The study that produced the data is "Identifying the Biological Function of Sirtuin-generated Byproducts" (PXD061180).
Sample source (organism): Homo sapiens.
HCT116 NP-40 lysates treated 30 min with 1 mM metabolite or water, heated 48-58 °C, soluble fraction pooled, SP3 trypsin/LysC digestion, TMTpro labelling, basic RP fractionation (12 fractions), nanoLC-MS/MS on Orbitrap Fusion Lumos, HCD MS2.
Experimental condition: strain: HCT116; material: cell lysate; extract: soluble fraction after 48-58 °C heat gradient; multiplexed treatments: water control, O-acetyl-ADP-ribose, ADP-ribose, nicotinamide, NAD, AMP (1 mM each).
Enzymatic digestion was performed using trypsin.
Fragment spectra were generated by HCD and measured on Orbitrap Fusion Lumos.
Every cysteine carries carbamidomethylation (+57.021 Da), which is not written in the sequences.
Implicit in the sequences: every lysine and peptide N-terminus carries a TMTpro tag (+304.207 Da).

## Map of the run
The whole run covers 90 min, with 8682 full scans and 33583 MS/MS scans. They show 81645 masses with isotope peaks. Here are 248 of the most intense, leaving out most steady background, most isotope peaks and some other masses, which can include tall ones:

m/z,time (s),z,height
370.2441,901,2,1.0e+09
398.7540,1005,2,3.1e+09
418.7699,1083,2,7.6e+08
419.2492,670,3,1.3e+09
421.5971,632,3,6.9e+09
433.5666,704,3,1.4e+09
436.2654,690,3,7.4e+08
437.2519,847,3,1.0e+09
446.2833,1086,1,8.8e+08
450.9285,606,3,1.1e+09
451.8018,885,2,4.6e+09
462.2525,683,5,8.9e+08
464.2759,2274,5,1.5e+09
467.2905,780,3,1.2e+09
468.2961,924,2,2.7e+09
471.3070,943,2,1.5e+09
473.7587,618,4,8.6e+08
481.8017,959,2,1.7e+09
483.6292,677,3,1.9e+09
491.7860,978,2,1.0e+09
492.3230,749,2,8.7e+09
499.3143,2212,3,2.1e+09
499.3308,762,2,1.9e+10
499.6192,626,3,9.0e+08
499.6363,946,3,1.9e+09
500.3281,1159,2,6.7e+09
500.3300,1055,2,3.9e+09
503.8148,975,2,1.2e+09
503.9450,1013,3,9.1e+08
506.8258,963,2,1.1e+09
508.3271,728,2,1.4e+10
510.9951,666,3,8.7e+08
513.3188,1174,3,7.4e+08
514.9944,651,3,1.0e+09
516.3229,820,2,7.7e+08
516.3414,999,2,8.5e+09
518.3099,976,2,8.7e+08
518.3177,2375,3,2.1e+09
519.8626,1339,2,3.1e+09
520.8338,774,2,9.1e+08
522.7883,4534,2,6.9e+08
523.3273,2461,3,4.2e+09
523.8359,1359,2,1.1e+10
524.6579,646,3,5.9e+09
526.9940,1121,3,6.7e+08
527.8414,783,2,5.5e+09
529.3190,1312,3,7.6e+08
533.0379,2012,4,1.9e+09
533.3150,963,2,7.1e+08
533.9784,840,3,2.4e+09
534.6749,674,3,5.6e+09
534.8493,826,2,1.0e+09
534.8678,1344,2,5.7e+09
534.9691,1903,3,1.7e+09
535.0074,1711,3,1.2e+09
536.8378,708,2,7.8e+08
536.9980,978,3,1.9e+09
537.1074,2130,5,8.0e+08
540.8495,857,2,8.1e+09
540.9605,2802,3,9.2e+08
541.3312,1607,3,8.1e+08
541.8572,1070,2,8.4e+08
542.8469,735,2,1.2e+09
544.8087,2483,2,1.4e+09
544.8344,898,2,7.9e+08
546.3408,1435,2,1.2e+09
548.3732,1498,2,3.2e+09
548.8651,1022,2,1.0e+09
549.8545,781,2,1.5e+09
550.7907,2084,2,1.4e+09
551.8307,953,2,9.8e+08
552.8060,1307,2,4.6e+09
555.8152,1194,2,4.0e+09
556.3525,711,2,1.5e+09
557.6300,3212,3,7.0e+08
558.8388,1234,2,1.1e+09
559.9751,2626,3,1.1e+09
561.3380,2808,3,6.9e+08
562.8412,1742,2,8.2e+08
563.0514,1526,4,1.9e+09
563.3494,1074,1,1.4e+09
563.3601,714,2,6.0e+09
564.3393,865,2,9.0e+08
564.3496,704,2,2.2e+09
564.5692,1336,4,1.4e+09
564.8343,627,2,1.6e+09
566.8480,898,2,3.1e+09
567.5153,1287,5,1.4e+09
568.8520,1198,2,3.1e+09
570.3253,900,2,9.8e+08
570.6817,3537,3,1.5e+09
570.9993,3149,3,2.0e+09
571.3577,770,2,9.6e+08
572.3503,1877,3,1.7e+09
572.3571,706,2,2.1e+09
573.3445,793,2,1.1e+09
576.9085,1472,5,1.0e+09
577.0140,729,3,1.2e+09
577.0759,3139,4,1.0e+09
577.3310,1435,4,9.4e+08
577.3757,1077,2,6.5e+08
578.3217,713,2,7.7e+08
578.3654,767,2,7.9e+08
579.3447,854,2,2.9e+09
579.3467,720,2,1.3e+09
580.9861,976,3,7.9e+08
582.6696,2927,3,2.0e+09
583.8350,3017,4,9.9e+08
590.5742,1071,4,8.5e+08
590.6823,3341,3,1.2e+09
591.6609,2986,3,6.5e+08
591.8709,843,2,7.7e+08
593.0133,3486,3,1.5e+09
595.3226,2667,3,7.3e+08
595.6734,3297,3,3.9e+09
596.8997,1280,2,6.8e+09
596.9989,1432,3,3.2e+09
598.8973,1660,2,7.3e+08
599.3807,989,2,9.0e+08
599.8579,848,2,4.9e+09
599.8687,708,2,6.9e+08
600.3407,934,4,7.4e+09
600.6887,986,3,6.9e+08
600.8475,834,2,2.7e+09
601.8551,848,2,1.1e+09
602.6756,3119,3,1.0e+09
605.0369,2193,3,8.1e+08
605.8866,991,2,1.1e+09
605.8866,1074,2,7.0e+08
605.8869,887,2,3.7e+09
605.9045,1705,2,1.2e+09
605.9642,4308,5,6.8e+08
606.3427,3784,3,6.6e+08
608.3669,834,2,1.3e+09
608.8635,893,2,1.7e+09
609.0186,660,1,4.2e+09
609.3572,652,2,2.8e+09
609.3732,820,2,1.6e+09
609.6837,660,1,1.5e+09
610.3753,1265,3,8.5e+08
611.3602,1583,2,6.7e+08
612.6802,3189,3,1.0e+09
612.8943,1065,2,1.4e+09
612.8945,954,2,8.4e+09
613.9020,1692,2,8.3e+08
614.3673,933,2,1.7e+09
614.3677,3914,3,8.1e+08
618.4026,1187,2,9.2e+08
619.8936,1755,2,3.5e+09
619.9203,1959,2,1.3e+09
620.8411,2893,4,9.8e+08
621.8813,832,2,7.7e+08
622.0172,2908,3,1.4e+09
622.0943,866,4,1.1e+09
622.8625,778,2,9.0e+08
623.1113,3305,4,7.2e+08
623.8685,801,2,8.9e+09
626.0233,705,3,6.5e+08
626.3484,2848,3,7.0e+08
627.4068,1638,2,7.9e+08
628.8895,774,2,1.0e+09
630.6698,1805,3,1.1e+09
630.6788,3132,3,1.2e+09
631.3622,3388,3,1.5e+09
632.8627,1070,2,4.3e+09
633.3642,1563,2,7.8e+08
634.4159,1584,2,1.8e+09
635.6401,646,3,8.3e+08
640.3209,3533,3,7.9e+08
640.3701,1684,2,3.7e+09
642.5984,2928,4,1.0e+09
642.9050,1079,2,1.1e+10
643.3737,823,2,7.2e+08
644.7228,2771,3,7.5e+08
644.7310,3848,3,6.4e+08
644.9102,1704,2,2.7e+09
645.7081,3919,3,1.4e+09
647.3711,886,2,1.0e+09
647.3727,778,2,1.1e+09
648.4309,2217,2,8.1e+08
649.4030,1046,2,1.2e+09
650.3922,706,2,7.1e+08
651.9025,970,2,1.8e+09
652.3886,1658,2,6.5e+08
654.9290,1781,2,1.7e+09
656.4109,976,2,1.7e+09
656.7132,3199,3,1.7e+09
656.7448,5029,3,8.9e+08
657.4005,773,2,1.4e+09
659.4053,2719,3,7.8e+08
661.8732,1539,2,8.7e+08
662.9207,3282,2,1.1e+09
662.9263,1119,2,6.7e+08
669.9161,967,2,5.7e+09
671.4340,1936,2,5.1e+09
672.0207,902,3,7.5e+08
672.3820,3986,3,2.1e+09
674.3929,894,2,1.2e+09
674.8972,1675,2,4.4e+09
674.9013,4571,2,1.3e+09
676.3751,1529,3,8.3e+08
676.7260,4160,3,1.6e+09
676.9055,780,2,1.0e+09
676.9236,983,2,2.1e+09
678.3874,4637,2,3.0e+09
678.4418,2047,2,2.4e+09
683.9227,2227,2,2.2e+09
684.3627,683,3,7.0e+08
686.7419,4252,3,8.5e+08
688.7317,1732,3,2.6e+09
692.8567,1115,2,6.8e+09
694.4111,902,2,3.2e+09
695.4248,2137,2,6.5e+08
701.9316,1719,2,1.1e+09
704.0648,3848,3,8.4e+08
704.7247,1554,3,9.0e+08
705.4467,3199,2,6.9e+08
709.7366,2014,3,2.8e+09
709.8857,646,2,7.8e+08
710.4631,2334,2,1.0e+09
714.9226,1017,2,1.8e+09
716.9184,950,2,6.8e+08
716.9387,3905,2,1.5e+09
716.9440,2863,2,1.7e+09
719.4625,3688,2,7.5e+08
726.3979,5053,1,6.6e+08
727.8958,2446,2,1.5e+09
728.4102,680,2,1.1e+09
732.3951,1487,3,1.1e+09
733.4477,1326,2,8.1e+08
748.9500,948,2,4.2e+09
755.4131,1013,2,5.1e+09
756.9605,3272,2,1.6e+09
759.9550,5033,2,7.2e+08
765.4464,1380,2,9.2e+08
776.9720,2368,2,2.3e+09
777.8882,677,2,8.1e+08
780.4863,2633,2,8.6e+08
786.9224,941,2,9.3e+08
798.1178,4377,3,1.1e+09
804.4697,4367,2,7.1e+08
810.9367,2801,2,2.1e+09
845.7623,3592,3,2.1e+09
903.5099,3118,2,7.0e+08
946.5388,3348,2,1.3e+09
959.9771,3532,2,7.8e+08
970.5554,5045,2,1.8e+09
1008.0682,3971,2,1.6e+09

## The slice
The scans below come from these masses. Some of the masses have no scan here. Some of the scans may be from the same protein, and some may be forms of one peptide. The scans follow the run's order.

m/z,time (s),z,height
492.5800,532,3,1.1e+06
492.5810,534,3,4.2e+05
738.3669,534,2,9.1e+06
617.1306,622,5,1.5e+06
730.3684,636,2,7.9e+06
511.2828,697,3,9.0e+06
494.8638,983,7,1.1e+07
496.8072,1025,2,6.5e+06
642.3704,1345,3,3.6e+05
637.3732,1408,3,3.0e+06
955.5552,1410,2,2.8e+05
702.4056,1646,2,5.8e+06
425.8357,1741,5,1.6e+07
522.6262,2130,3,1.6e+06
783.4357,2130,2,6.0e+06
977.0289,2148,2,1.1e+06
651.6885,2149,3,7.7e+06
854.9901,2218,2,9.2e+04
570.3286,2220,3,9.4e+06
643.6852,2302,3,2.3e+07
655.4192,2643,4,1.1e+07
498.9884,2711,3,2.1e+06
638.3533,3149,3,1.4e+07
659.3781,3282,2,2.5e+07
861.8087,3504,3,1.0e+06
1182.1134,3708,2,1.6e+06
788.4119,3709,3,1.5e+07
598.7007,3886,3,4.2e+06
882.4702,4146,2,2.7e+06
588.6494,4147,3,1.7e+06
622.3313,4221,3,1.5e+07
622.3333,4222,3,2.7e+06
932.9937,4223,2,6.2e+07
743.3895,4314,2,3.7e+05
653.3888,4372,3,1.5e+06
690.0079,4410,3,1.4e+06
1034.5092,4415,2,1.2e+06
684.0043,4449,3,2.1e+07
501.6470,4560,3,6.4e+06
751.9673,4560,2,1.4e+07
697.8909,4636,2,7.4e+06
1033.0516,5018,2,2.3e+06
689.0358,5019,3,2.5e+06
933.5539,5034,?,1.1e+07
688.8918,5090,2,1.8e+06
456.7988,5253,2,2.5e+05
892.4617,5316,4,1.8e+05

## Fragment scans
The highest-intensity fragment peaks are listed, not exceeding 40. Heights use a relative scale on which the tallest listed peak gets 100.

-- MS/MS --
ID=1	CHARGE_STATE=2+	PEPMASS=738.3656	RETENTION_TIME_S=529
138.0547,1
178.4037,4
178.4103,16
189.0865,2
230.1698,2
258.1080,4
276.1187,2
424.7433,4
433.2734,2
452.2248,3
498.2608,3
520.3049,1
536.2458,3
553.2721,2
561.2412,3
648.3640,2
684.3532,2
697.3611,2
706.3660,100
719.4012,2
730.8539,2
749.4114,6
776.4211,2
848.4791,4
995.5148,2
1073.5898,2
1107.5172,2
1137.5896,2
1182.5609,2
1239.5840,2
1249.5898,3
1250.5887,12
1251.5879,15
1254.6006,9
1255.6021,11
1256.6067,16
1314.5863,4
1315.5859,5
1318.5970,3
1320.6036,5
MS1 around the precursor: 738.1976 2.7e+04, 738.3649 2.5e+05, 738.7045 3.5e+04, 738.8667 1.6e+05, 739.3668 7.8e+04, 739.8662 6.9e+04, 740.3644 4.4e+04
Ions assigned: [(433.2734, "b2"), (452.2248, "y4"), (520.3049, "b3"), (536.2458, "y5-NH3"), (553.2721, "y5"), (648.3640, "b4"), (706.3660, "p-CH4SO^2"), (719.4012, "b5"), (776.4211, "b6")]
Possible identities: {"GASQAGM(ox)TGYGR": "highly likely"}

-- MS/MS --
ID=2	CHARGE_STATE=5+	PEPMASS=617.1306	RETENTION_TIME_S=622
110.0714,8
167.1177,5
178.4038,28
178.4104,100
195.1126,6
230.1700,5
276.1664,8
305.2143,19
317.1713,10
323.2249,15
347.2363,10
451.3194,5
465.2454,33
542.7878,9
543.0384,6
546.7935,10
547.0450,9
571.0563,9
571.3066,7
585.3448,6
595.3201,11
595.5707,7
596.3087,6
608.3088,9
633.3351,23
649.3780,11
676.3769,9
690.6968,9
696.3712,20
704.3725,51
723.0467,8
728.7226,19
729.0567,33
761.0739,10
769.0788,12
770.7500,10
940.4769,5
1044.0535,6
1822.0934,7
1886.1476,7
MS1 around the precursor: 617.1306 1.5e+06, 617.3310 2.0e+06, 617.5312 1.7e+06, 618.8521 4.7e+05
Ions assigned: none made
Possible identities: unassigned

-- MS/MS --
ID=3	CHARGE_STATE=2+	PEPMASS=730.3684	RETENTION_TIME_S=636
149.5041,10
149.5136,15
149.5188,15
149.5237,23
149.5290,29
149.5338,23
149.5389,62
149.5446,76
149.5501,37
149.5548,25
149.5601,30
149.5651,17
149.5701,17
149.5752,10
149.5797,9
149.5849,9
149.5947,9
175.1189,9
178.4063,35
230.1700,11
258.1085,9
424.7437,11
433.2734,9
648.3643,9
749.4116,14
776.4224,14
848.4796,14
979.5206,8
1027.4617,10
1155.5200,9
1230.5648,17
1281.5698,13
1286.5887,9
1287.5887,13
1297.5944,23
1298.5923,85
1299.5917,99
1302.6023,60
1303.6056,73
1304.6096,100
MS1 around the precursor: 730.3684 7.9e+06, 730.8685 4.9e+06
Relative to scan 1, this peptide measures about 15.99 Da lighter. Shared peaks include scan 1's b2, b4 and b6.
Ions assigned: [(175.1189, "y1"), (433.2734, "b2"), (648.3643, "b4"), (776.4224, "b6"), (1027.4617, "y10")]
Possible identities: {"GASQAGMTGYGR": "more likely than not"}

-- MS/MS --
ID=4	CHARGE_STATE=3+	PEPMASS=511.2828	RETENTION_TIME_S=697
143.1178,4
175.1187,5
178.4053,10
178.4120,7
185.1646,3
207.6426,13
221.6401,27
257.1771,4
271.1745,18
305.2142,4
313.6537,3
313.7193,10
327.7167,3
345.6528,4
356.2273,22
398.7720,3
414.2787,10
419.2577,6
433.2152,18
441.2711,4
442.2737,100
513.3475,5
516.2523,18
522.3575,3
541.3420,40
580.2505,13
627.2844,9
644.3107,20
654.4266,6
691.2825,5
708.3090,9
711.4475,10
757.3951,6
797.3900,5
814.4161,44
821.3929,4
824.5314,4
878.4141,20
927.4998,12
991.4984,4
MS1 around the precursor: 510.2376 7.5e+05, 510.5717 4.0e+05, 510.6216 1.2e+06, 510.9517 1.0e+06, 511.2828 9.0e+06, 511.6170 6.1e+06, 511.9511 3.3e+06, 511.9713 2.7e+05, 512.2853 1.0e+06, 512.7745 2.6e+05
Ions assigned: [(175.1187, "y1"), (221.6401, "b1^2"), (271.1745, "b2^2"), (305.2142, "tag ion"), (327.7167, "b3^2"), (345.6528, "y6-H2O^2"), (356.2273, "b4^2"), (414.2787, "a1"), (433.2152, "y4"), (442.2737, "b1"), (513.3475, "a2"), (516.2523, "y5-CH4SO"), (541.3420, "b2"), (580.2505, "y5"), (644.3107, "y6-CH4SO"), (654.4266, "b3"), (691.2825, "y6-NH3"), (708.3090, "y6"), (711.4475, "b4"), (757.3951, "y7-CH4SO"), (814.4161, "y8-CH4SO"), (821.3929, "y7"), (824.5314, "b5"), (878.4141, "y8"), (927.4998, "y9-CH4SO"), (991.4984, "y9")]
Possible identities: {"HVIGLQM(ox)GSNR": "almost certain"}

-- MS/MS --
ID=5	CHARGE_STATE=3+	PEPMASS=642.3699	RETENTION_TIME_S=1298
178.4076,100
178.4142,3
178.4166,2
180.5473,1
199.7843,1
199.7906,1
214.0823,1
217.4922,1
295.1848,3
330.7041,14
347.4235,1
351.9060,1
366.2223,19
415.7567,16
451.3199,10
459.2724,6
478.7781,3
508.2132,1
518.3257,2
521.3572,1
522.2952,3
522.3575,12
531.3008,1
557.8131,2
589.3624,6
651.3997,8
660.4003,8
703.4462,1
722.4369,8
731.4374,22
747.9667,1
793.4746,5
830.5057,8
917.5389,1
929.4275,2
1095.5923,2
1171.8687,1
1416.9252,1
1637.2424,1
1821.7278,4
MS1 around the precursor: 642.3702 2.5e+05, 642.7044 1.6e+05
Ions assigned: [(451.3199, "y1"), (518.3257, "b3"), (522.3575, "y2"), (589.3624, "b4"), (651.3997, "y3"), (660.4003, "b5"), (703.4462, "a6"), (722.4369, "y4"), (731.4374, "b6"), (793.4746, "y5"), (830.5057, "b7"), (917.5389, "b8"), (1095.5923, "y9")]
Possible identities: {"AAAAAAVSGSAAAEAK": "almost certain"}

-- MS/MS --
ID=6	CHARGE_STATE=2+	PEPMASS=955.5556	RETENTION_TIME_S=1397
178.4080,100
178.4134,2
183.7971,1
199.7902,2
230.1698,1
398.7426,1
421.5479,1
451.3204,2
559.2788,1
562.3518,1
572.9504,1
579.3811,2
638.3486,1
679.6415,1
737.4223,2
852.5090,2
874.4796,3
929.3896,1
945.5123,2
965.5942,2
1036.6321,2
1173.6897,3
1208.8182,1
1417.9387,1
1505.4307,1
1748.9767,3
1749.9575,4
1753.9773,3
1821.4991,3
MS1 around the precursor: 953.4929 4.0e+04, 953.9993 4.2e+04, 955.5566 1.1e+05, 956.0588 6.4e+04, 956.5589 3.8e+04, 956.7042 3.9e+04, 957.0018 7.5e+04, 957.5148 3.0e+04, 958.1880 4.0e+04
Ions assigned: [(451.3204, "y1"), (562.3518, "y2-NH3"), (579.3811, "y2"), (638.3486, "b3"), (737.4223, "b4"), (852.5090, "y5"), (874.4796, "b5"), (945.5123, "b6"), (965.5942, "y6"), (1036.6321, "y7"), (1173.6897, "y8")]
Possible identities: {"MTTVHAITATQK": "highly likely"}

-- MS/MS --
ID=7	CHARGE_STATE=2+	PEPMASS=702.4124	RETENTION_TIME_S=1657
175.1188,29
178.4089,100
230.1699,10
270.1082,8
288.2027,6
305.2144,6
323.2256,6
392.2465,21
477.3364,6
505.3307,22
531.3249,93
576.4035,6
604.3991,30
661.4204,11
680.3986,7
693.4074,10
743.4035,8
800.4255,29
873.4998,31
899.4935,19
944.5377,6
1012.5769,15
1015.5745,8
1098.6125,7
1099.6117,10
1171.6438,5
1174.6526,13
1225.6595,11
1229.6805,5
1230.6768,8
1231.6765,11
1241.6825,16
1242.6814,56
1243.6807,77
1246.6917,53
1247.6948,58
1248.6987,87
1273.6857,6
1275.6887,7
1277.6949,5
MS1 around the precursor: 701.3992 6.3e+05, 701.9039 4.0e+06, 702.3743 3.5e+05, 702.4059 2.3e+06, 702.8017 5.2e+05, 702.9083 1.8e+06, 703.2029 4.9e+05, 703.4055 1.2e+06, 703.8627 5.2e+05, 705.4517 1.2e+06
Ions assigned: [(175.1188, "y1"), (270.1082, "int GPD"), (288.2027, "y2"), (305.2144, "tag ion"), (392.2465, "b1"), (477.3364, "a2"), (505.3307, "b2"), (531.3249, "y5"), (576.4035, "a3"), (604.3991, "b3"), (661.4204, "b4"), (693.4074, "p-H2O^2"), (743.4035, "y7"), (800.4255, "y8"), (873.4998, "b6"), (899.4935, "y9"), (944.5377, "b7"), (1012.5769, "y10"), (1015.5745, "b8"), (1098.6125, "b9-H2O")]
Possible identities: {"SLVGPDAATIR": "almost certain"}

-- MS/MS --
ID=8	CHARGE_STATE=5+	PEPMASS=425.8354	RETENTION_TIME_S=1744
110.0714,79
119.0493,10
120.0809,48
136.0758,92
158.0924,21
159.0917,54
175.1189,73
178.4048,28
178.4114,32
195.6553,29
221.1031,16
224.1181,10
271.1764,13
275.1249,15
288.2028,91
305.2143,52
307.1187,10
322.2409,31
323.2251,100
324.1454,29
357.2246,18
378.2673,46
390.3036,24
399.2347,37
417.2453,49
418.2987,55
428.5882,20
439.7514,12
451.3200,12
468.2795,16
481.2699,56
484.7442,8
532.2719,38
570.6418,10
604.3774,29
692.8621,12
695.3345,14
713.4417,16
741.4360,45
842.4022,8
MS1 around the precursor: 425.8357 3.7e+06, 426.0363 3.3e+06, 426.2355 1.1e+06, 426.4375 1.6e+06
Ions assigned: none made
Possible identities: no reliable match

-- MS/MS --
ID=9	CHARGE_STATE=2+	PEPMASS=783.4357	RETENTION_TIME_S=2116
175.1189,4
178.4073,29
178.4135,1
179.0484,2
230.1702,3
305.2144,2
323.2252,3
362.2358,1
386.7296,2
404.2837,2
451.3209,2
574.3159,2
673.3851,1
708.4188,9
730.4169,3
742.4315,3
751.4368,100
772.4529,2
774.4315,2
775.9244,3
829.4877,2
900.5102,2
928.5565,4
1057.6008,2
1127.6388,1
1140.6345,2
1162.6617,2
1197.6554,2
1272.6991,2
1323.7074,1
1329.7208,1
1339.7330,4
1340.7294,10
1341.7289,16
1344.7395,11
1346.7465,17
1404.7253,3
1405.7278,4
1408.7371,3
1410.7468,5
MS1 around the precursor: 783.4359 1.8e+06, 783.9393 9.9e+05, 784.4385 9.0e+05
Ions assigned: [(175.1189, "y1"), (305.2144, "tag ion"), (362.2358, "b1"), (574.3159, "b3-CH4SO"), (673.3851, "b4-CH4SO"), (730.4169, "y6"), (751.4368, "p-CH4SO^2"), (772.4529, "b5-CH4SO"), (774.4315, "p-H2O^2"), (829.4877, "y7"), (900.5102, "b6-CH4SO"), (928.5565, "y8"), (1057.6008, "y9"), (1127.6388, "b8-CH4SO"), (1140.6345, "y10-CH4SO")]
Possible identities: {"GM(ox)EVVQLNLSR": "highly likely"}

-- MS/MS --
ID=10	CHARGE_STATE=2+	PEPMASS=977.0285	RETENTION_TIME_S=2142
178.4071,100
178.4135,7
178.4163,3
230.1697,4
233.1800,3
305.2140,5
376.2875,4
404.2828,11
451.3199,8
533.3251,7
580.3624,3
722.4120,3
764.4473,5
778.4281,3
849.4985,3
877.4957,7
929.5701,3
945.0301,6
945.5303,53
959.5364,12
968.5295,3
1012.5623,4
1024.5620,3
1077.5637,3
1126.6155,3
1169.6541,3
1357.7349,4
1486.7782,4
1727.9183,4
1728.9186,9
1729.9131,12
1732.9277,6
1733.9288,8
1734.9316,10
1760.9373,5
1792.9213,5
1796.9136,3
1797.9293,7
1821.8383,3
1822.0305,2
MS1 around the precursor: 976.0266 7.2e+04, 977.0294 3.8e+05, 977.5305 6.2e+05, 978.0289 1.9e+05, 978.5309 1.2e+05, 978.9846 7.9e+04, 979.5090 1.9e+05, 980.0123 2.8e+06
Ions assigned: [(305.2140, "tag ion"), (376.2875, "a1"), (404.2828, "b1"), (451.3199, "y1"), (533.3251, "b2"), (580.3624, "y2"), (764.4473, "y4-CH4SO"), (778.4281, "b5"), (849.4985, "a6"), (877.4957, "b6"), (945.0301, "p-CH4SO^2"), (1012.5623, "y6-CH4SO"), (1024.5620, "b7")]
Possible identities: {"VESTGVFTTM(ox)EK": "highly likely"}

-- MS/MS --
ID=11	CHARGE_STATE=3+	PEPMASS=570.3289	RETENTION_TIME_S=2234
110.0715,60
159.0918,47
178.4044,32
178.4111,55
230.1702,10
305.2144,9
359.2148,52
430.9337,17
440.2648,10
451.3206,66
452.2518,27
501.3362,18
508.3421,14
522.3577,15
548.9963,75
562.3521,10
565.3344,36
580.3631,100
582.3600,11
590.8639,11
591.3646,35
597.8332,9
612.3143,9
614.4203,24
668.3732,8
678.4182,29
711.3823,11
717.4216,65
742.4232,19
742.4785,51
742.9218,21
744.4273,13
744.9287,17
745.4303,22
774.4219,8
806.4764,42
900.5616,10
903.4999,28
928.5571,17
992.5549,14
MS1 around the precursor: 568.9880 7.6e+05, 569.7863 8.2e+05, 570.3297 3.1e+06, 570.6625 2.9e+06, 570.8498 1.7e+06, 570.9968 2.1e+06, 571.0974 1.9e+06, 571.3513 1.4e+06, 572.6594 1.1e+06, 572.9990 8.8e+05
Ions assigned: [(110.0715, "imm(H)"), (159.0918, "imm(W)"), (305.2144, "tag ion"), (359.2148, "y3^2"), (451.3206, "y1"), (452.2518, "b1"), (501.3362, "b2-CH4SO"), (548.9963, "p-CH4SO^3"), (562.3521, "y2-H2O"), (565.3344, "b2"), (580.3631, "y2"), (614.4203, "b3-CH4SO"), (678.4182, "b3"), (717.4216, "y3"), (742.4785, "b4-CH4SO"), (806.4764, "b4"), (903.4999, "y4"), (928.5571, "b5-CH4SO"), (992.5549, "b5")]
Possible identities: {"M(ox)LLQWHEK": "almost certain"}

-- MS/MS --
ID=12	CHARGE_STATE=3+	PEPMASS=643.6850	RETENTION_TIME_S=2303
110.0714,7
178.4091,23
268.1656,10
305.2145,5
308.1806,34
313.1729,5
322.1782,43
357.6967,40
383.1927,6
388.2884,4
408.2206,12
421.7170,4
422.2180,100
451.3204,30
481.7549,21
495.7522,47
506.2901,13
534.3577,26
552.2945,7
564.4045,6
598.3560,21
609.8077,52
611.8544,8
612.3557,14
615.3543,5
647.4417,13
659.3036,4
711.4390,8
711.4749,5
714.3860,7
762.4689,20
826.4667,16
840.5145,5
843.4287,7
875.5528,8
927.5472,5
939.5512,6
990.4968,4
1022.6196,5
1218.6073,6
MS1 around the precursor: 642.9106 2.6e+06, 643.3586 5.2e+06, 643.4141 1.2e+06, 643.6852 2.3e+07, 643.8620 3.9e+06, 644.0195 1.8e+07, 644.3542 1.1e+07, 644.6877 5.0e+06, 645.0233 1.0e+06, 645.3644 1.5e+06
Ions assigned: [(110.0714, "imm(H)"), (305.2145, "tag ion"), (313.1729, "b3-H2O^2"), (322.1782, "b3^2"), (357.6967, "b4^2"), (422.2180, "b5^2"), (451.3204, "y1"), (495.7522, "b6^2"), (506.2901, "b2"), (534.3577, "y2-CH4SO"), (552.2945, "b7^2"), (598.3560, "y2"), (609.8077, "b8^2"), (615.3543, "a3"), (647.4417, "y3-CH4SO"), (711.4390, "y3"), (714.3860, "b4"), (762.4689, "y4-CH4SO"), (826.4667, "y4"), (843.4287, "b5"), (875.5528, "y5-CH4SO"), (939.5512, "y5"), (990.4968, "b6"), (1022.6196, "y6-CH4SO"), (1218.6073, "b8")]
Possible identities: {"NSHAEFLDIM(ox)K": "almost certain"}

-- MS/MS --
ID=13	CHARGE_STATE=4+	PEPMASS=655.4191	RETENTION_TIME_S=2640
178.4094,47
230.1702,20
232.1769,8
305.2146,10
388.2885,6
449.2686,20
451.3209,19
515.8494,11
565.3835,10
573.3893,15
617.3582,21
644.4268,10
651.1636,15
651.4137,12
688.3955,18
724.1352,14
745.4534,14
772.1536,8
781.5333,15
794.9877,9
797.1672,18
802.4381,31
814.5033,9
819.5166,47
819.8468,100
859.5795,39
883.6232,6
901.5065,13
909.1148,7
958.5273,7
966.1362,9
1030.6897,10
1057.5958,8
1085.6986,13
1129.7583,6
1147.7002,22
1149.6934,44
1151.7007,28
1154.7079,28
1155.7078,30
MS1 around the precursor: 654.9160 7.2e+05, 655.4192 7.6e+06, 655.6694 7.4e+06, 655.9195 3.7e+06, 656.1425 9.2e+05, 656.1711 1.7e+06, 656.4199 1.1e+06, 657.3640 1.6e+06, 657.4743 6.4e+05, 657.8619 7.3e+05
Ions assigned: [(305.2146, "tag ion"), (449.2686, "b2"), (451.3209, "y1"), (515.8494, "y3^2"), (565.3835, "y4^2"), (573.3893, "y7^3"), (617.3582, "b4"), (644.4268, "y9^3"), (651.1636, "p-NH3^4"), (651.4137, "p-NH3^4 M+1"), (688.3955, "b5"), (724.1352, "y12^3"), (745.4534, "b10^2"), (781.5333, "y5^2"), (794.9877, "b11^2"), (802.4381, "b6"), (859.5795, "y7^2"), (883.6232, "y2"), (901.5065, "b7"), (909.1148, "y8^2"), (958.5273, "b8"), (966.1362, "y9^2"), (1030.6897, "y3"), (1057.5958, "b9"), (1085.6986, "y12^2"), (1129.7583, "y4")]
Possible identities: {"GSPAANVGVKVFKK": "almost certain"}

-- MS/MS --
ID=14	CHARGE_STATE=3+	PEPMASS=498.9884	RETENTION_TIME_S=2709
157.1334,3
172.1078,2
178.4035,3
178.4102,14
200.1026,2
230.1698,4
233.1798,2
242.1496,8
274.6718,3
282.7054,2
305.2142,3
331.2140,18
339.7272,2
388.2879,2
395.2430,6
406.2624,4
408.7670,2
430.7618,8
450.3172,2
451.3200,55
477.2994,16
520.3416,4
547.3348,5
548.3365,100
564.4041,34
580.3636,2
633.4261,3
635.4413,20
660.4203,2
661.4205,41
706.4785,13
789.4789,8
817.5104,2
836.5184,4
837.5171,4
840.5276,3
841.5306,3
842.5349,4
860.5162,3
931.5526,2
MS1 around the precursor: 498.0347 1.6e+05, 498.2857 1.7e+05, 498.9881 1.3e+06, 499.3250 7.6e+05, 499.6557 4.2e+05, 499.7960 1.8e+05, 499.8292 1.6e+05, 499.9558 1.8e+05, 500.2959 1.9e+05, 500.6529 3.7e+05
Ions assigned: [(172.1078, "int QA-CO"), (200.1026, "int QA"), (242.1496, "int LQ"), (282.7054, "y2^2"), (305.2142, "tag ion"), (406.2624, "b1"), (451.3200, "y1"), (477.2994, "b2"), (520.3416, "a3"), (548.3365, "b3"), (564.4041, "y2"), (633.4261, "a4"), (635.4413, "y3"), (661.4205, "b4"), (706.4785, "y4"), (789.4789, "b5"), (817.5104, "y5-NH3"), (860.5162, "b6"), (931.5526, "b7")]
Possible identities: {"TAALQAALK": "almost certain"}

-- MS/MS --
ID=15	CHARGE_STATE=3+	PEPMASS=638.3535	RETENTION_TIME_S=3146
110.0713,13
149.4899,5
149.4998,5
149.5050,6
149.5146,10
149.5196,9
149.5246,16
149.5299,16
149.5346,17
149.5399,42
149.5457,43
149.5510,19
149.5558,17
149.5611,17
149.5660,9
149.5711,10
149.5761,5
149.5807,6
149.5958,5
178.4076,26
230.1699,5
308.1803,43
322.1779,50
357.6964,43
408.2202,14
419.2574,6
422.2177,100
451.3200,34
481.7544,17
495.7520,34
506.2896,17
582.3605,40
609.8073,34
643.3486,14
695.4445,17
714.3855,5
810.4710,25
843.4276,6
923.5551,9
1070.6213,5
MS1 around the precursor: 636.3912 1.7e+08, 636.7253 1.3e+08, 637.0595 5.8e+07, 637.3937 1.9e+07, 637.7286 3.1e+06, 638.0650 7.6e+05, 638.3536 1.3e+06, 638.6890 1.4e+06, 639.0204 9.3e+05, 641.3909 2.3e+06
Compared with scan 12, this peptide measures about 15.99 Da lighter. The peaks in common include scan 12's b3^2, b4, b4^2, b5, b5^2, b6^2, b8^2 and y1. Shifted by that mass: scan 12's y2 to 582.3605, y3 to 695.4445, y4 to 810.4710, y5 to 923.5551.
Ions assigned: [(110.0713, "imm(H)"), (322.1779, "b3^2"), (357.6964, "b4^2"), (419.2574, "b1"), (422.2177, "b5^2"), (451.3200, "y1"), (495.7520, "b6^2"), (506.2896, "b2"), (582.3605, "y2"), (609.8073, "b8^2"), (643.3486, "b3"), (695.4445, "y3"), (714.3855, "b4"), (810.4710, "y4"), (843.4276, "b5"), (923.5551, "y5"), (1070.6213, "y6")]
Possible identities: {"NSHAEFLDIMK": "almost certain"}

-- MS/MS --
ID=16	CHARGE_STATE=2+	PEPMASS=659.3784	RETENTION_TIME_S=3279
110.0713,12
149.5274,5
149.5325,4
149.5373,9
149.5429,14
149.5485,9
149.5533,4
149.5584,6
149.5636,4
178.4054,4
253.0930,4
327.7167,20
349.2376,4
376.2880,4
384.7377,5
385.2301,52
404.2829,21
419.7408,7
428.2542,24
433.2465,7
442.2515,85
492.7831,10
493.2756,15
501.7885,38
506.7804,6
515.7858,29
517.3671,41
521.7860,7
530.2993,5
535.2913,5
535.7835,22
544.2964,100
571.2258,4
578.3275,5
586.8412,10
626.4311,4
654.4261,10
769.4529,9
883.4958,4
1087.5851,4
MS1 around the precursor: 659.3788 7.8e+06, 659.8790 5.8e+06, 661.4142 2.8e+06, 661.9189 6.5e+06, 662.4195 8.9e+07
Ions assigned: [(110.0713, "imm(H)"), (253.0930, "int HD"), (376.2880, "a1"), (385.2301, "b4^2"), (404.2829, "b1"), (433.2465, "b5-H2O^2"), (442.2515, "b5^2"), (506.7804, "b6-H2O^2"), (515.7858, "b6^2"), (517.3671, "b2"), (535.2913, "b7-H2O^2"), (535.7835, "b7-NH3^2"), (544.2964, "b7^2"), (626.4311, "a3"), (654.4261, "b3"), (769.4529, "b4"), (883.4958, "b5"), (1087.5851, "b7")]
Possible identities: {"VIHDNFGIV": "almost certain"}

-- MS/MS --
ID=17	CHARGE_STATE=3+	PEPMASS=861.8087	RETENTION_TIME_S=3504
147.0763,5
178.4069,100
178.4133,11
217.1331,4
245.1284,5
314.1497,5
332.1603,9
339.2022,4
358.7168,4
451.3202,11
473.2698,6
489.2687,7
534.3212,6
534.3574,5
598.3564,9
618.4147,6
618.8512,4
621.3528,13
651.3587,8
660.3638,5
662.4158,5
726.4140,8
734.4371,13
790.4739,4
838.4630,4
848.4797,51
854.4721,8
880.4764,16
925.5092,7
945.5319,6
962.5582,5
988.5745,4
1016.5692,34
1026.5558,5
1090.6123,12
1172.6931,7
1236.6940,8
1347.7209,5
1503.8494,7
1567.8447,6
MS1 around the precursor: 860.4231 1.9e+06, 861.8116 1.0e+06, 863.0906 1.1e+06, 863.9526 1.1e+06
Ions assigned: [(217.1331, "int PF-CO"), (245.1284, "int PF"), (314.1497, "int PFS-H2O"), (332.1603, "int PFS"), (451.3202, "y1"), (534.3212, "b2"), (534.3574, "y2-CH4SO"), (598.3564, "y2"), (618.8512, "y8^2"), (621.3528, "b3"), (662.4158, "y3-CH4SO"), (726.4140, "y3"), (734.4371, "b4"), (790.4739, "y4-CH4SO"), (848.4797, "b5"), (854.4721, "y4"), (925.5092, "y5"), (945.5319, "b6"), (962.5582, "y6-CH4SO"), (988.5745, "a7"), (1016.5692, "b7"), (1026.5558, "y6"), (1172.6931, "y8-CH4SO"), (1236.6940, "y8"), (1347.7209, "b10"), (1503.8494, "y11-CH4SO"), (1567.8447, "y11")]
Possible identities: {"TQSLNPAPFSPLTAQQM(ox)K": "almost certain"}

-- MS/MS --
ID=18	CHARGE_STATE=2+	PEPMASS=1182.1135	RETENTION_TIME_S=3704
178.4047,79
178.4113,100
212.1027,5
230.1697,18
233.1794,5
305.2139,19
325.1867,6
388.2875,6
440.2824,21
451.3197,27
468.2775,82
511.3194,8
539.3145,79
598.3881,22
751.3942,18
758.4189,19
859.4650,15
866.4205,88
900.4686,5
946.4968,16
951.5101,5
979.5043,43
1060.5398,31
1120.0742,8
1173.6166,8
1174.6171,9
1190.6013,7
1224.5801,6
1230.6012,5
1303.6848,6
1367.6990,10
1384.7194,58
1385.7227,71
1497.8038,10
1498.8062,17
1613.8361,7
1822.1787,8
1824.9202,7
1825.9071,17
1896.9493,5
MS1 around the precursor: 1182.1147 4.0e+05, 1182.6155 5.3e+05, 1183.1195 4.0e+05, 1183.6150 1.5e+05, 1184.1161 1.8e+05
Ions assigned: [(212.1027, "int PN"), (305.2139, "tag ion"), (325.1867, "int IPN"), (440.2824, "a1"), (451.3197, "y1"), (468.2775, "b1"), (511.3194, "a2"), (539.3145, "b2"), (598.3881, "y2"), (751.3942, "b4"), (758.4189, "y3"), (859.4650, "y4"), (866.4205, "b5"), (946.4968, "y5"), (951.5101, "a6"), (979.5043, "b6"), (1060.5398, "y6"), (1173.6166, "y7"), (1174.6171, "y7 M+1"), (1190.6013, "b8"), (1303.6848, "b9"), (1367.6990, "y9-NH3"), (1384.7194, "y9"), (1385.7227, "y9 M+1"), (1497.8038, "y10"), (1498.8062, "y10 M+1"), (1824.9202, "y13")]
Possible identities: {"YAPDDIPNINSTCFK": "almost certain"}

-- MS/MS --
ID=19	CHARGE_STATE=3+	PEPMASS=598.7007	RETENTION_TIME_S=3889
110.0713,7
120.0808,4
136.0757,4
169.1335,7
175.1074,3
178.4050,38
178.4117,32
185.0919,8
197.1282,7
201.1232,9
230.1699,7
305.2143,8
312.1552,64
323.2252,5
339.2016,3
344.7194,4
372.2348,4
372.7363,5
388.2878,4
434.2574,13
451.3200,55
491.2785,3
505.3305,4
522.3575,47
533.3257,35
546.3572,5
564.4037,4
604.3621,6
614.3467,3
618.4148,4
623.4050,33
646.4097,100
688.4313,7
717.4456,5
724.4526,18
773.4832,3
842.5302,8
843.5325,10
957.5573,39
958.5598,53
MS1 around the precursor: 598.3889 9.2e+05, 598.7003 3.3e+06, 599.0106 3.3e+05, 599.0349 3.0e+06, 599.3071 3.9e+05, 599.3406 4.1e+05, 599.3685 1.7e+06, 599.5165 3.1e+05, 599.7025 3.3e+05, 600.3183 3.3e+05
Ions assigned: [(169.1335, "int PV-CO"), (197.1282, "int PV"), (305.2143, "tag ion"), (312.1552, "int PVD"), (434.2574, "b1"), (451.3200, "y1"), (505.3305, "a2"), (522.3575, "y2"), (533.3257, "b2"), (618.4148, "a3"), (623.4050, "y3"), (646.4097, "b3"), (724.4526, "y4"), (842.5302, "b5"), (957.5573, "b6")]
Possible identities: {"EVLPVDITTAK": "almost certain"}

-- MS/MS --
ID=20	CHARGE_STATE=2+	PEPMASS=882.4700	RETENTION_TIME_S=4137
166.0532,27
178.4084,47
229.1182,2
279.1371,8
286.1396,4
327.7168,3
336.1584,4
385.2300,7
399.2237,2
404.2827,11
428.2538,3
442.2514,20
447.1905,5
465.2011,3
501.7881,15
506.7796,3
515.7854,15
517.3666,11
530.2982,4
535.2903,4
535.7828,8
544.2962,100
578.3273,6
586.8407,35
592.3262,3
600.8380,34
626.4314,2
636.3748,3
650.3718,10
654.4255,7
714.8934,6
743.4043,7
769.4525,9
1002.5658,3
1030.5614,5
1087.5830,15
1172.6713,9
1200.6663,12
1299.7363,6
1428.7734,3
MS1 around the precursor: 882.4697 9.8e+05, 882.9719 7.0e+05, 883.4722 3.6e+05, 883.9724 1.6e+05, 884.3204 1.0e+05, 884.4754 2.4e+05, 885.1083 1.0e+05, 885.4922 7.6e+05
Compared with scan 16, this peptide measures about 446.18 Da heavier. Recurring here: scan 16's b1, b2, b3, b4, b6^2, b7 and b7^2.
Ions assigned: [(166.0532, "y1"), (229.1182, "int VE"), (279.1371, "y2"), (286.1396, "int VEG"), (336.1584, "y3"), (399.2237, "int GIVE"), (404.2827, "b1"), (447.1905, "y4-H2O"), (465.2011, "y4"), (506.7796, "b6-H2O^2"), (515.7854, "b6^2"), (517.3666, "b2"), (535.2903, "b7-H2O^2"), (535.7828, "b7-NH3^2"), (544.2962, "b7^2"), (592.3262, "b8-NH3^2"), (600.8380, "b8^2"), (626.4314, "a3"), (650.3718, "b9^2"), (654.4255, "b3"), (714.8934, "b10^2"), (743.4043, "b11^2"), (769.4525, "b4"), (1002.5658, "a6"), (1030.5614, "b6"), (1087.5830, "b7"), (1172.6713, "a8"), (1200.6663, "b8"), (1299.7363, "b9"), (1428.7734, "b10")]
Possible identities: {"VIHDNFGIVEGLM(ox)": "almost certain"}

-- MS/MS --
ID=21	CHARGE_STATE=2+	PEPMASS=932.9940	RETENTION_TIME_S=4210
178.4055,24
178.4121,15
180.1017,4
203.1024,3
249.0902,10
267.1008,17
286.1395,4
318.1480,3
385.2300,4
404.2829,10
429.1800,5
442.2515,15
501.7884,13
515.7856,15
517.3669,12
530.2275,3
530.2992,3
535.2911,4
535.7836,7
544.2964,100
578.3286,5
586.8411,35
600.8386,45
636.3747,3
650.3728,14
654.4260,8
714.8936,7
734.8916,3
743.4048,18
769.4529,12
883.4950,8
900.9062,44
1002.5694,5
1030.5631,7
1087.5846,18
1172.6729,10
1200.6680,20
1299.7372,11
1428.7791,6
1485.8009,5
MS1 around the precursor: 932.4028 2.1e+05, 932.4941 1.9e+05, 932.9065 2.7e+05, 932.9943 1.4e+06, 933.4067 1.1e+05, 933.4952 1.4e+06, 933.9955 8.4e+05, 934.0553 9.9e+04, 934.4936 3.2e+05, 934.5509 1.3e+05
Against scan 20, the neutral mass is about 101.05 Da heavier. Recurring here: that scan's b7^2, b8, b8^2, b9, b9^2, b10, b10^2 and b11^2. Moved by the same mass: scan 20's y1 to 267.1008 (y2 here).
Ions assigned: [(203.1024, "y2-CH4SO"), (249.0902, "y2-H2O"), (267.1008, "y2"), (286.1395, "int VEG"), (318.1480, "int GLM(ox)"), (404.2829, "b1"), (517.3669, "b2"), (535.2911, "b7-H2O^2"), (535.7836, "b7-NH3^2"), (544.2964, "b7^2"), (600.8386, "b8^2"), (650.3728, "b9^2"), (654.4260, "b3"), (714.8936, "b10^2"), (734.8916, "b11-NH3^2"), (743.4048, "b11^2"), (769.4529, "b4"), (883.4950, "b5"), (1002.5694, "a6"), (1030.5631, "b6"), (1087.5846, "b7"), (1172.6729, "a8"), (1200.6680, "b8"), (1299.7372, "b9"), (1428.7791, "b10"), (1485.8009, "b11")]
Possible identities: {"VIHDNFGIVEGLM(ox)T": "almost certain"}

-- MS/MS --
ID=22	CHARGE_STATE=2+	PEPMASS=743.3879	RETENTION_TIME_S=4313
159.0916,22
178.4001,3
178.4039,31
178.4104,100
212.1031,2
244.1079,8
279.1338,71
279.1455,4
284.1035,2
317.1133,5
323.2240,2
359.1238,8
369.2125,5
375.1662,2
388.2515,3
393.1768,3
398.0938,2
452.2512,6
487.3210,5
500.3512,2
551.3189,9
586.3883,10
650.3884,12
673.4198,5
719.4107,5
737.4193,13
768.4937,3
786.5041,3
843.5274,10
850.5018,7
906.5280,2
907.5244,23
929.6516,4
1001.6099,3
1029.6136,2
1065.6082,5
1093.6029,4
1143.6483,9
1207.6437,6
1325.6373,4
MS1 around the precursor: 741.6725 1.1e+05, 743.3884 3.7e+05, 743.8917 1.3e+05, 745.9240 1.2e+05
Ions assigned: [(159.0916, "imm(W)"), (212.1031, "int NP"), (244.1079, "int GW"), (279.1338, "y2"), (375.1662, "y3-H2O"), (393.1768, "y3"), (452.2512, "b1"), (487.3210, "b2-CH4SO"), (551.3189, "b2"), (586.3883, "b3-CH4SO"), (650.3884, "b3"), (673.4198, "b4-CH4SO"), (719.4107, "b4-H2O"), (737.4193, "b4"), (786.5041, "b5-CH4SO"), (843.5274, "b6-CH4SO"), (850.5018, "b5"), (907.5244, "b6"), (1065.6082, "a7"), (1093.6029, "b7"), (1143.6483, "b8-CH4SO"), (1207.6437, "b8")]
Possible identities: {"M(ox)VVSIGWNPY": "almost certain"}

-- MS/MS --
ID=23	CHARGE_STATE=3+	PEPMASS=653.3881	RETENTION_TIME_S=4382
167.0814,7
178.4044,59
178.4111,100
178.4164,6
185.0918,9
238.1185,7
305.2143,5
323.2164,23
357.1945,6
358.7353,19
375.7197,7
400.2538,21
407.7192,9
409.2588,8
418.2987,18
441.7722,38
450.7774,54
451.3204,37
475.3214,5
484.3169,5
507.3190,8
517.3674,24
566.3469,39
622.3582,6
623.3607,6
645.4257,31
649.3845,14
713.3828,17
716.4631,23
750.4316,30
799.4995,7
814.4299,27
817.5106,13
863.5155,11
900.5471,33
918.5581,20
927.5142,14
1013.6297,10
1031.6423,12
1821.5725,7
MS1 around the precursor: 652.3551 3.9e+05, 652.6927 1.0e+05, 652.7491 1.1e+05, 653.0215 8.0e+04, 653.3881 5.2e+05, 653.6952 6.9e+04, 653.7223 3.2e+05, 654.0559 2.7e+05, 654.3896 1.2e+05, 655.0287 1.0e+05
Ions assigned: [(305.2143, "tag ion"), (357.1945, "y3^2"), (375.7197, "y4-CH4SO^2"), (407.7192, "y4^2"), (418.2987, "b1"), (451.3204, "y1"), (517.3674, "b2"), (566.3469, "y2"), (645.4257, "b3"), (649.3845, "y3-CH4SO"), (713.3828, "y3"), (716.4631, "b4"), (750.4316, "y4-CH4SO"), (799.4995, "b5-H2O"), (814.4299, "y4"), (817.5106, "b5"), (863.5155, "y5-CH4SO"), (900.5471, "b6-H2O"), (918.5581, "b6"), (927.5142, "y5"), (1013.6297, "b7-H2O"), (1031.6423, "b7")]
Possible identities: {"IVQATTLLTM(ox)DK": "almost certain"}

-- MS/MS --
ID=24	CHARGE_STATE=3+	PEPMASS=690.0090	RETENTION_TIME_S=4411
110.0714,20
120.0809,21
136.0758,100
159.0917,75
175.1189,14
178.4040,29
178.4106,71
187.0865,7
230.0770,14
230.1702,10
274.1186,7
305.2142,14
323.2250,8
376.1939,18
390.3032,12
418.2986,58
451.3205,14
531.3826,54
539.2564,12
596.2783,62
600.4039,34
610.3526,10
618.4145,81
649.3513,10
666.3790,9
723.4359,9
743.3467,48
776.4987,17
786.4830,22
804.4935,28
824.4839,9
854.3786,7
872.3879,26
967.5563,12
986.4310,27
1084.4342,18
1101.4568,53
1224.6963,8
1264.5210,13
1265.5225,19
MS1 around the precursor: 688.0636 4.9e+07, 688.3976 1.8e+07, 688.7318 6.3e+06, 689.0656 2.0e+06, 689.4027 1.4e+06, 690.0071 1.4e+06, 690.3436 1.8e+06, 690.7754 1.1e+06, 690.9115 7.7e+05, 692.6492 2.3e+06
Ions assigned: [(120.0809, "imm(F)"), (136.0758, "imm(Y)"), (159.0917, "imm(W)"), (175.1189, "y1"), (230.0770, "int DN"), (274.1186, "int SW"), (305.2142, "tag ion"), (376.1939, "y3"), (390.3032, "a1"), (418.2986, "b1"), (531.3826, "b2"), (539.2564, "y4"), (596.2783, "y5"), (600.4039, "b3-H2O"), (618.4145, "b3"), (743.3467, "y6"), (776.4987, "a4"), (786.4830, "b4-H2O"), (804.4935, "b4"), (854.3786, "y7-H2O"), (872.3879, "y7"), (967.5563, "b5"), (986.4310, "y8"), (1084.4342, "y9-NH3"), (1101.4568, "y9"), (1264.5210, "y10"), (1265.5225, "y10 M+1")]
Possible identities: {"LISWYDNEFGYSNR": "almost certain"}

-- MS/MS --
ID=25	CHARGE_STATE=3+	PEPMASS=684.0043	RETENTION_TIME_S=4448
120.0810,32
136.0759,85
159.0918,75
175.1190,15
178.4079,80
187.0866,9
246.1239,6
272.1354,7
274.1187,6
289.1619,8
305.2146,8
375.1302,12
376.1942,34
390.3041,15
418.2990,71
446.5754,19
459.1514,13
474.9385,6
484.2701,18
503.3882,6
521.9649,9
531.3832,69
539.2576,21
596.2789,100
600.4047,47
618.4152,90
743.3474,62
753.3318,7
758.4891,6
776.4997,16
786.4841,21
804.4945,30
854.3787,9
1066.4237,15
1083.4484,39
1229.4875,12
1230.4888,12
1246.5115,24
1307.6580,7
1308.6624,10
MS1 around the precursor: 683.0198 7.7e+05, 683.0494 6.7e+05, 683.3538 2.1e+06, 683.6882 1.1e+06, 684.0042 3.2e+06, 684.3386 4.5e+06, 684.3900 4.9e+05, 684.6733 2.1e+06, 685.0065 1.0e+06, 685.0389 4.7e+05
Compared with scan 24, this peptide measures about 18.01 Da lighter. Shared peaks include scan 24's b2, b3, b4, y1, y3, y4, y5 and y6. Shifted by that mass: scan 24's y7 to 854.3787, y9 to 1083.4484, y10 to 1246.5115.
Ions assigned: [(120.0810, "imm(F)"), (136.0759, "imm(Y)"), (159.0918, "imm(W)"), (175.1190, "y1"), (246.1239, "int SW-CO"), (272.1354, "y2-NH3"), (274.1187, "int SW"), (289.1619, "y2"), (305.2146, "tag ion"), (376.1942, "y3"), (390.3041, "a1"), (418.2990, "b1"), (503.3882, "a2"), (531.3832, "b2"), (539.2576, "y4"), (596.2789, "y5"), (600.4047, "b3-H2O"), (618.4152, "b3"), (743.3474, "y6"), (776.4997, "a4"), (786.4841, "b4-H2O"), (804.4945, "b4"), (854.3787, "y7"), (1066.4237, "y9-NH3"), (1083.4484, "y9"), (1229.4875, "y10-NH3"), (1230.4888, "y10-NH3 M+1"), (1246.5115, "y10"), (1307.6580, "b8"), (1308.6624, "b8 M+1")]
Possible identities: {"LISWYDNE(-h2o)FGYSNR": "about even", "LISWYD(-h2o)NEFGYSNR": "about even"}

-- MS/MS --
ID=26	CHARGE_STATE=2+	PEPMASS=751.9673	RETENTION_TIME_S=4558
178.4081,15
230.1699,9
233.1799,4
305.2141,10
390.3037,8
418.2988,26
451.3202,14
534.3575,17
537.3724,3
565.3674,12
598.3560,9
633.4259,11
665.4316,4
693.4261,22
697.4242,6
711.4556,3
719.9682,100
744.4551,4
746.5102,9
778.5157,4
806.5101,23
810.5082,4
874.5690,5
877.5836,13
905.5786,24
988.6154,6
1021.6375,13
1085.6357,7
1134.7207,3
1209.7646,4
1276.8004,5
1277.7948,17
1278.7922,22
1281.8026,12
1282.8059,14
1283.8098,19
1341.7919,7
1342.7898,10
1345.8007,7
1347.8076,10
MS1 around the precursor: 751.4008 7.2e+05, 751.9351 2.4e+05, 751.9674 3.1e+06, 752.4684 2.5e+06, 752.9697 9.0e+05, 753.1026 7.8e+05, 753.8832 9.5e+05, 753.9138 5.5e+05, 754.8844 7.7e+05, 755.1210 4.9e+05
Ions assigned: [(305.2141, "tag ion"), (390.3037, "a1"), (418.2988, "b1"), (451.3202, "y1"), (534.3575, "y2-CH4SO"), (537.3724, "a2"), (565.3674, "b2"), (598.3560, "y2"), (633.4259, "y3-CH4SO"), (665.4316, "a3"), (693.4261, "b3"), (697.4242, "y3"), (719.9682, "p-CH4SO^2"), (746.5102, "y4-CH4SO"), (778.5157, "a4"), (806.5101, "b4"), (810.5082, "y4"), (874.5690, "y5-CH4SO"), (877.5836, "a5"), (905.5786, "b5"), (988.6154, "b6-CH4SO"), (1021.6375, "y6-CH4SO"), (1085.6357, "y6")]
Possible identities: {"LFQLVM(ox)K": "almost certain"}

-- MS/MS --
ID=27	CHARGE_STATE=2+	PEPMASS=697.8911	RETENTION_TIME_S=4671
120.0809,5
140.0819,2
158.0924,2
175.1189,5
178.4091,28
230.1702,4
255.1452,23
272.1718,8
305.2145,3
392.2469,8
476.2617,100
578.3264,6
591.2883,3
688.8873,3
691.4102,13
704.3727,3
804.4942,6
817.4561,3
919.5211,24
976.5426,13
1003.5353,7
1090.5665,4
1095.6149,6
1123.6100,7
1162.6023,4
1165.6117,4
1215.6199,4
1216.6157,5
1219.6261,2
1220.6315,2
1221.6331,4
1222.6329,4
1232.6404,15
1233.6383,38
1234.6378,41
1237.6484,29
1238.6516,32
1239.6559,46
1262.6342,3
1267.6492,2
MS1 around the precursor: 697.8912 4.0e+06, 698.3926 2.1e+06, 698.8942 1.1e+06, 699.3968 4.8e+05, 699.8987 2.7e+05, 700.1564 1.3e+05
Ions assigned: [(120.0809, "imm(F)"), (158.0924, "y1-NH3"), (175.1189, "y1"), (255.1452, "y2-NH3"), (272.1718, "y2"), (305.2145, "tag ion"), (392.2469, "b1"), (476.2617, "y4"), (578.3264, "b2"), (591.2883, "y5"), (688.8873, "p-H2O^2"), (691.4102, "b3"), (704.3727, "y6"), (804.4942, "b4"), (817.4561, "y7"), (919.5211, "b5"), (976.5426, "b6"), (1003.5353, "y8"), (1095.6149, "a7"), (1123.6100, "b7")]
Possible identities: {"SWLLDGFPR": "almost certain"}

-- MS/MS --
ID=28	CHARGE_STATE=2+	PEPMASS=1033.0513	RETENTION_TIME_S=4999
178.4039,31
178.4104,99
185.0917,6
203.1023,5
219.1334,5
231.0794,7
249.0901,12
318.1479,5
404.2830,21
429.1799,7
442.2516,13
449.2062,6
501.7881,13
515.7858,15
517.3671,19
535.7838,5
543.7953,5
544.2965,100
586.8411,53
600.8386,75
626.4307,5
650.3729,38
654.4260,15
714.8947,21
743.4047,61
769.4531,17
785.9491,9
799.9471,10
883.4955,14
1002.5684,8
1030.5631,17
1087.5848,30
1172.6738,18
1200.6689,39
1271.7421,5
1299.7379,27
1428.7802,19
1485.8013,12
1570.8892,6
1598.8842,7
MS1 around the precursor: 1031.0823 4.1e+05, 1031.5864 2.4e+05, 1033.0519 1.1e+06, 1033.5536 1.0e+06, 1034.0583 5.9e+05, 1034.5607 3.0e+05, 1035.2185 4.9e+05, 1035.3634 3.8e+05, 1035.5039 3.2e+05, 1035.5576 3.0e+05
Relative to scan 21, the neutral mass is about 200.11 Da heavier. The peaks in common include that scan's b8, b8^2, b9, b9^2, b10, b10^2, b11 and b11^2.
Ions assigned: [(185.0917, "int TT-H2O"), (203.1023, "int TT"), (219.1334, "y2"), (231.0794, "int M(ox)T-H2O"), (249.0901, "int M(ox)T"), (318.1479, "int GLM(ox)"), (404.2830, "b1"), (449.2062, "y4-H2O"), (517.3671, "b2"), (600.8386, "b8^2"), (626.4307, "a3"), (650.3729, "b9^2"), (654.4260, "b3"), (714.8947, "b10^2"), (743.4047, "b11^2"), (769.4531, "b4"), (799.9471, "b12^2"), (883.4955, "b5"), (1002.5684, "a6"), (1030.5631, "b6"), (1087.5848, "b7"), (1172.6738, "a8"), (1200.6689, "b8"), (1271.7421, "a9"), (1299.7379, "b9"), (1428.7802, "b10"), (1485.8013, "b11"), (1570.8892, "a12"), (1598.8842, "b12")]
Possible identities: {"VIHDNFGIVEGLM(ox)TTV": "almost certain"}

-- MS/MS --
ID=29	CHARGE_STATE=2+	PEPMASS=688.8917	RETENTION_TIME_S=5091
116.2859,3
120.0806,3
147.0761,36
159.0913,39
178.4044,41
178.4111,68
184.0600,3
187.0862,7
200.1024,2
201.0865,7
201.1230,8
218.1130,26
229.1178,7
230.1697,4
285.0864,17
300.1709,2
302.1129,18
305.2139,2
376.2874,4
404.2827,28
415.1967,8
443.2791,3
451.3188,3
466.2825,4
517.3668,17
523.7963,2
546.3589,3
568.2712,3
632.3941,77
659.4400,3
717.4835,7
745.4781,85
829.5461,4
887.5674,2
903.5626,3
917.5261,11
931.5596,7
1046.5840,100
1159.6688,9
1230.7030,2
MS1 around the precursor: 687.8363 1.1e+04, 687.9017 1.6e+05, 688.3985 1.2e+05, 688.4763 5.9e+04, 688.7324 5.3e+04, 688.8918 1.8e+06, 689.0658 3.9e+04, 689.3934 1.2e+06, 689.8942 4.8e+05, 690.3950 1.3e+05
Ions assigned: [(147.0761, "y1"), (159.0913, "imm(W)"), (200.1024, "y2-H2O"), (201.0865, "y2-NH3"), (201.1230, "int ID-CO"), (218.1130, "y2"), (229.1178, "int ID"), (300.1709, "int LW"), (302.1129, "int WD"), (305.2139, "tag ion"), (376.2874, "a1"), (404.2827, "b1"), (415.1967, "int DLW"), (517.3668, "b2"), (632.3941, "b3"), (717.4835, "a4"), (745.4781, "b4"), (903.5626, "a5"), (931.5596, "b5"), (1046.5840, "b6"), (1159.6688, "b7"), (1230.7030, "b8")]
Possible identities: {"VIDLWDLAQ": "almost certain"}

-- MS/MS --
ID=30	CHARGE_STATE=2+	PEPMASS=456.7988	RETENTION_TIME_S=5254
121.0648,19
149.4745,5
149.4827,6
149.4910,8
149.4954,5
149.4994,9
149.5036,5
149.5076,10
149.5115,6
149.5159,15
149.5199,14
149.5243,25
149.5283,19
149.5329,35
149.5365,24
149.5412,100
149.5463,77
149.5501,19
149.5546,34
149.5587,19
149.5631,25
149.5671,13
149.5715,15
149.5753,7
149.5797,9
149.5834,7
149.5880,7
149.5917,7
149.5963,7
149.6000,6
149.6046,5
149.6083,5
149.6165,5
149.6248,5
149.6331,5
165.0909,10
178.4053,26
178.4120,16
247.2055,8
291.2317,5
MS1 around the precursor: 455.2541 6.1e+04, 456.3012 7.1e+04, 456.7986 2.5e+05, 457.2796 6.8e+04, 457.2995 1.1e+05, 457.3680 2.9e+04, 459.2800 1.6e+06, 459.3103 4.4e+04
Ions assigned: none made
Possible identities: unknown

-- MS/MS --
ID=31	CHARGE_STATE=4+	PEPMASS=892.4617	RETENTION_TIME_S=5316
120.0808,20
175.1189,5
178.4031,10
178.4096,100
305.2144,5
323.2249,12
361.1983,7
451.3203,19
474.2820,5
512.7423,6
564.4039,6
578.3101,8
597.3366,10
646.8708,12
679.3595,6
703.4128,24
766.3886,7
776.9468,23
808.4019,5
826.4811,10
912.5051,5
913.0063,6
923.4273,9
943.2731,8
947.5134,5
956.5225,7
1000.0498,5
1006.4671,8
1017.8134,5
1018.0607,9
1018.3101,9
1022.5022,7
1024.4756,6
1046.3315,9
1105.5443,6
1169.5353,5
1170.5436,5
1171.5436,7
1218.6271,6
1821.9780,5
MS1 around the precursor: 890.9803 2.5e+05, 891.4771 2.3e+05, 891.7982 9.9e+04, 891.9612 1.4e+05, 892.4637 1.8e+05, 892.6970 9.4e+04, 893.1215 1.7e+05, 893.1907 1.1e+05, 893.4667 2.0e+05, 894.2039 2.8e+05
Ions assigned: [(120.0808, "imm(F)"), (175.1189, "y1"), (305.2144, "tag ion"), (361.1983, "y2"), (474.2820, "y3"), (597.3366, "b5^2"), (646.8708, "b6^2"), (703.4128, "b7^2"), (766.3886, "y5"), (776.9468, "b8^2"), (826.4811, "b9^2"), (912.5051, "b11^2"), (913.0063, "b11^2 M+1"), (947.5134, "b12-NH3^2"), (1022.5022, "y7"), (1105.5443, "y8-CH4SO"), (1169.5353, "y8"), (1170.5436, "y8 M+1"), (1171.5436, "y8 M+2"), (1218.6271, "y9-CH4SO")]
Possible identities: {"DKEPDVLFVGDSM(ox)VQLM(ox)QQYEIWR": "almost certain"}

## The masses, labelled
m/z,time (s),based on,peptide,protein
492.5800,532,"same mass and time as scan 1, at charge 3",GASQAGM(ox)TGYGR,TAGLN
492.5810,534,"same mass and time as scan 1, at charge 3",GASQAGM(ox)TGYGR,TAGLN
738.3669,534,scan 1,GASQAGM(ox)TGYGR,TAGLN
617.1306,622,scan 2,not assigned,-
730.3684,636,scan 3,GASQAGMTGYGR (uncertain),"TAGLN, if the peptide is right"
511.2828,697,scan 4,HVIGLQM(ox)GSNR,TAGLN
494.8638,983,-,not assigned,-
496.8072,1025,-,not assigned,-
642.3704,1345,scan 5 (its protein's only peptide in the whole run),AAAAAAVSGSAAAEAK,ATRN (rests on one peptide)
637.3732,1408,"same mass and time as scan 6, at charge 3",MTTVHAITATQK,GAPDH
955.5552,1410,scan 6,MTTVHAITATQK,GAPDH
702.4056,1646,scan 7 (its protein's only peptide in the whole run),SLVGPDAATIR,EVPL (rests on one peptide)
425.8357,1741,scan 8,not assigned,-
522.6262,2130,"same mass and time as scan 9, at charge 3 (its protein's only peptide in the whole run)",GM(ox)EVVQLNLSR,ITPK1 (rests on one peptide)
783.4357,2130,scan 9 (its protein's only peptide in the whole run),GM(ox)EVVQLNLSR,ITPK1 (rests on one peptide)
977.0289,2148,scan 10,VESTGVFTTM(ox)EK,GAPDH
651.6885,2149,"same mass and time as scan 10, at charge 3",VESTGVFTTM(ox)EK,GAPDH
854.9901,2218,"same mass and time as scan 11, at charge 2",M(ox)LLQWHEK,ARPC5
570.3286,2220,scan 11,M(ox)LLQWHEK,ARPC5
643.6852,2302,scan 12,NSHAEFLDIM(ox)K,TATDN1
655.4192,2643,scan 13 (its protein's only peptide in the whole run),GSPAANVGVKVFKK,"TTR of Bos taurus, a contaminant (rests on one peptide)"
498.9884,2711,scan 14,TAALQAALK,ARPC5
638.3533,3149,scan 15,NSHAEFLDIMK,TATDN1
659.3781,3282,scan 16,VIHDNFGIV,GAPDH
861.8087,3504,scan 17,TQSLNPAPFSPLTAQQM(ox)K,AFDN
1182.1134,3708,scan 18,YAPDDIPNINSTCFK,AFDN
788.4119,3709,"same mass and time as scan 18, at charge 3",YAPDDIPNINSTCFK,AFDN
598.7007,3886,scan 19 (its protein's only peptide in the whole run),EVLPVDITTAK,SPDL1 (rests on one peptide)
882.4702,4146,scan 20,VIHDNFGIVEGLM(ox),GAPDH
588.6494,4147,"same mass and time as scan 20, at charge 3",VIHDNFGIVEGLM(ox),GAPDH
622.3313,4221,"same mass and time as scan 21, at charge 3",VIHDNFGIVEGLM(ox)T,GAPDH
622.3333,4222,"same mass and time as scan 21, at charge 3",VIHDNFGIVEGLM(ox)T,GAPDH
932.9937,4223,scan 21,VIHDNFGIVEGLM(ox)T,GAPDH
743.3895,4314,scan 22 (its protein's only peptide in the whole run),M(ox)VVSIGWNPY,RFK (rests on one peptide)
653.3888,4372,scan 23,IVQATTLLTM(ox)DK,AFDN
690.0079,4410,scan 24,LISWYDNEFGYSNR,GAPDH
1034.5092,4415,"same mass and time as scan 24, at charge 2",LISWYDNEFGYSNR,GAPDH
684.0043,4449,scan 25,LISWYDNE(-h2o)FGYSNR (site uncertain),GAPDH
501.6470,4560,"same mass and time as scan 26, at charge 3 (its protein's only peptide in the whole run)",LFQLVM(ox)K,WDR47 (rests on one peptide)
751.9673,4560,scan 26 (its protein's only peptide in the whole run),LFQLVM(ox)K,WDR47 (rests on one peptide)
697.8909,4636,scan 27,SWLLDGFPR,AK3
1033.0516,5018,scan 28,VIHDNFGIVEGLM(ox)TTV,GAPDH
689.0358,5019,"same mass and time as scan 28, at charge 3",VIHDNFGIVEGLM(ox)TTV,GAPDH
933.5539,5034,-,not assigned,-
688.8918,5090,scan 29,VIDLWDLAQ,LRPAP1
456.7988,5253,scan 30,not assigned,-
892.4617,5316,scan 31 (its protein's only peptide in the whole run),DKEPDVLFVGDSM(ox)VQLM(ox)QQYEIWR,PAFAH1B2 (rests on one peptide)

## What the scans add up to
- Scans 1 and 4: 2 peptides of Transgelin (TAGLN, Q01995). These scans cover residues 173-195 of its 201 residues. Scan 3 may belong here too.
- Scans 6, 10, 16, 20, 21, 24, 25 and 28: 7 peptides of Glyceraldehyde-3-phosphate dehydrogenase (GAPDH, P04406). These scans cover residues 96-107, 163-186 and 310-323 of its 335 residues.
- Scans 11 and 14: 2 peptides of Actin-related protein 2/3 complex subunit 5 (ARPC5, O15511). These scans cover residues 52-60 and 124-131 of its 151 residues.
- Scans 17, 18 and 23: 3 peptides of Afadin (AFDN, P55196). These scans cover residues 846-872 and 1446-1463 of its 1824 residues.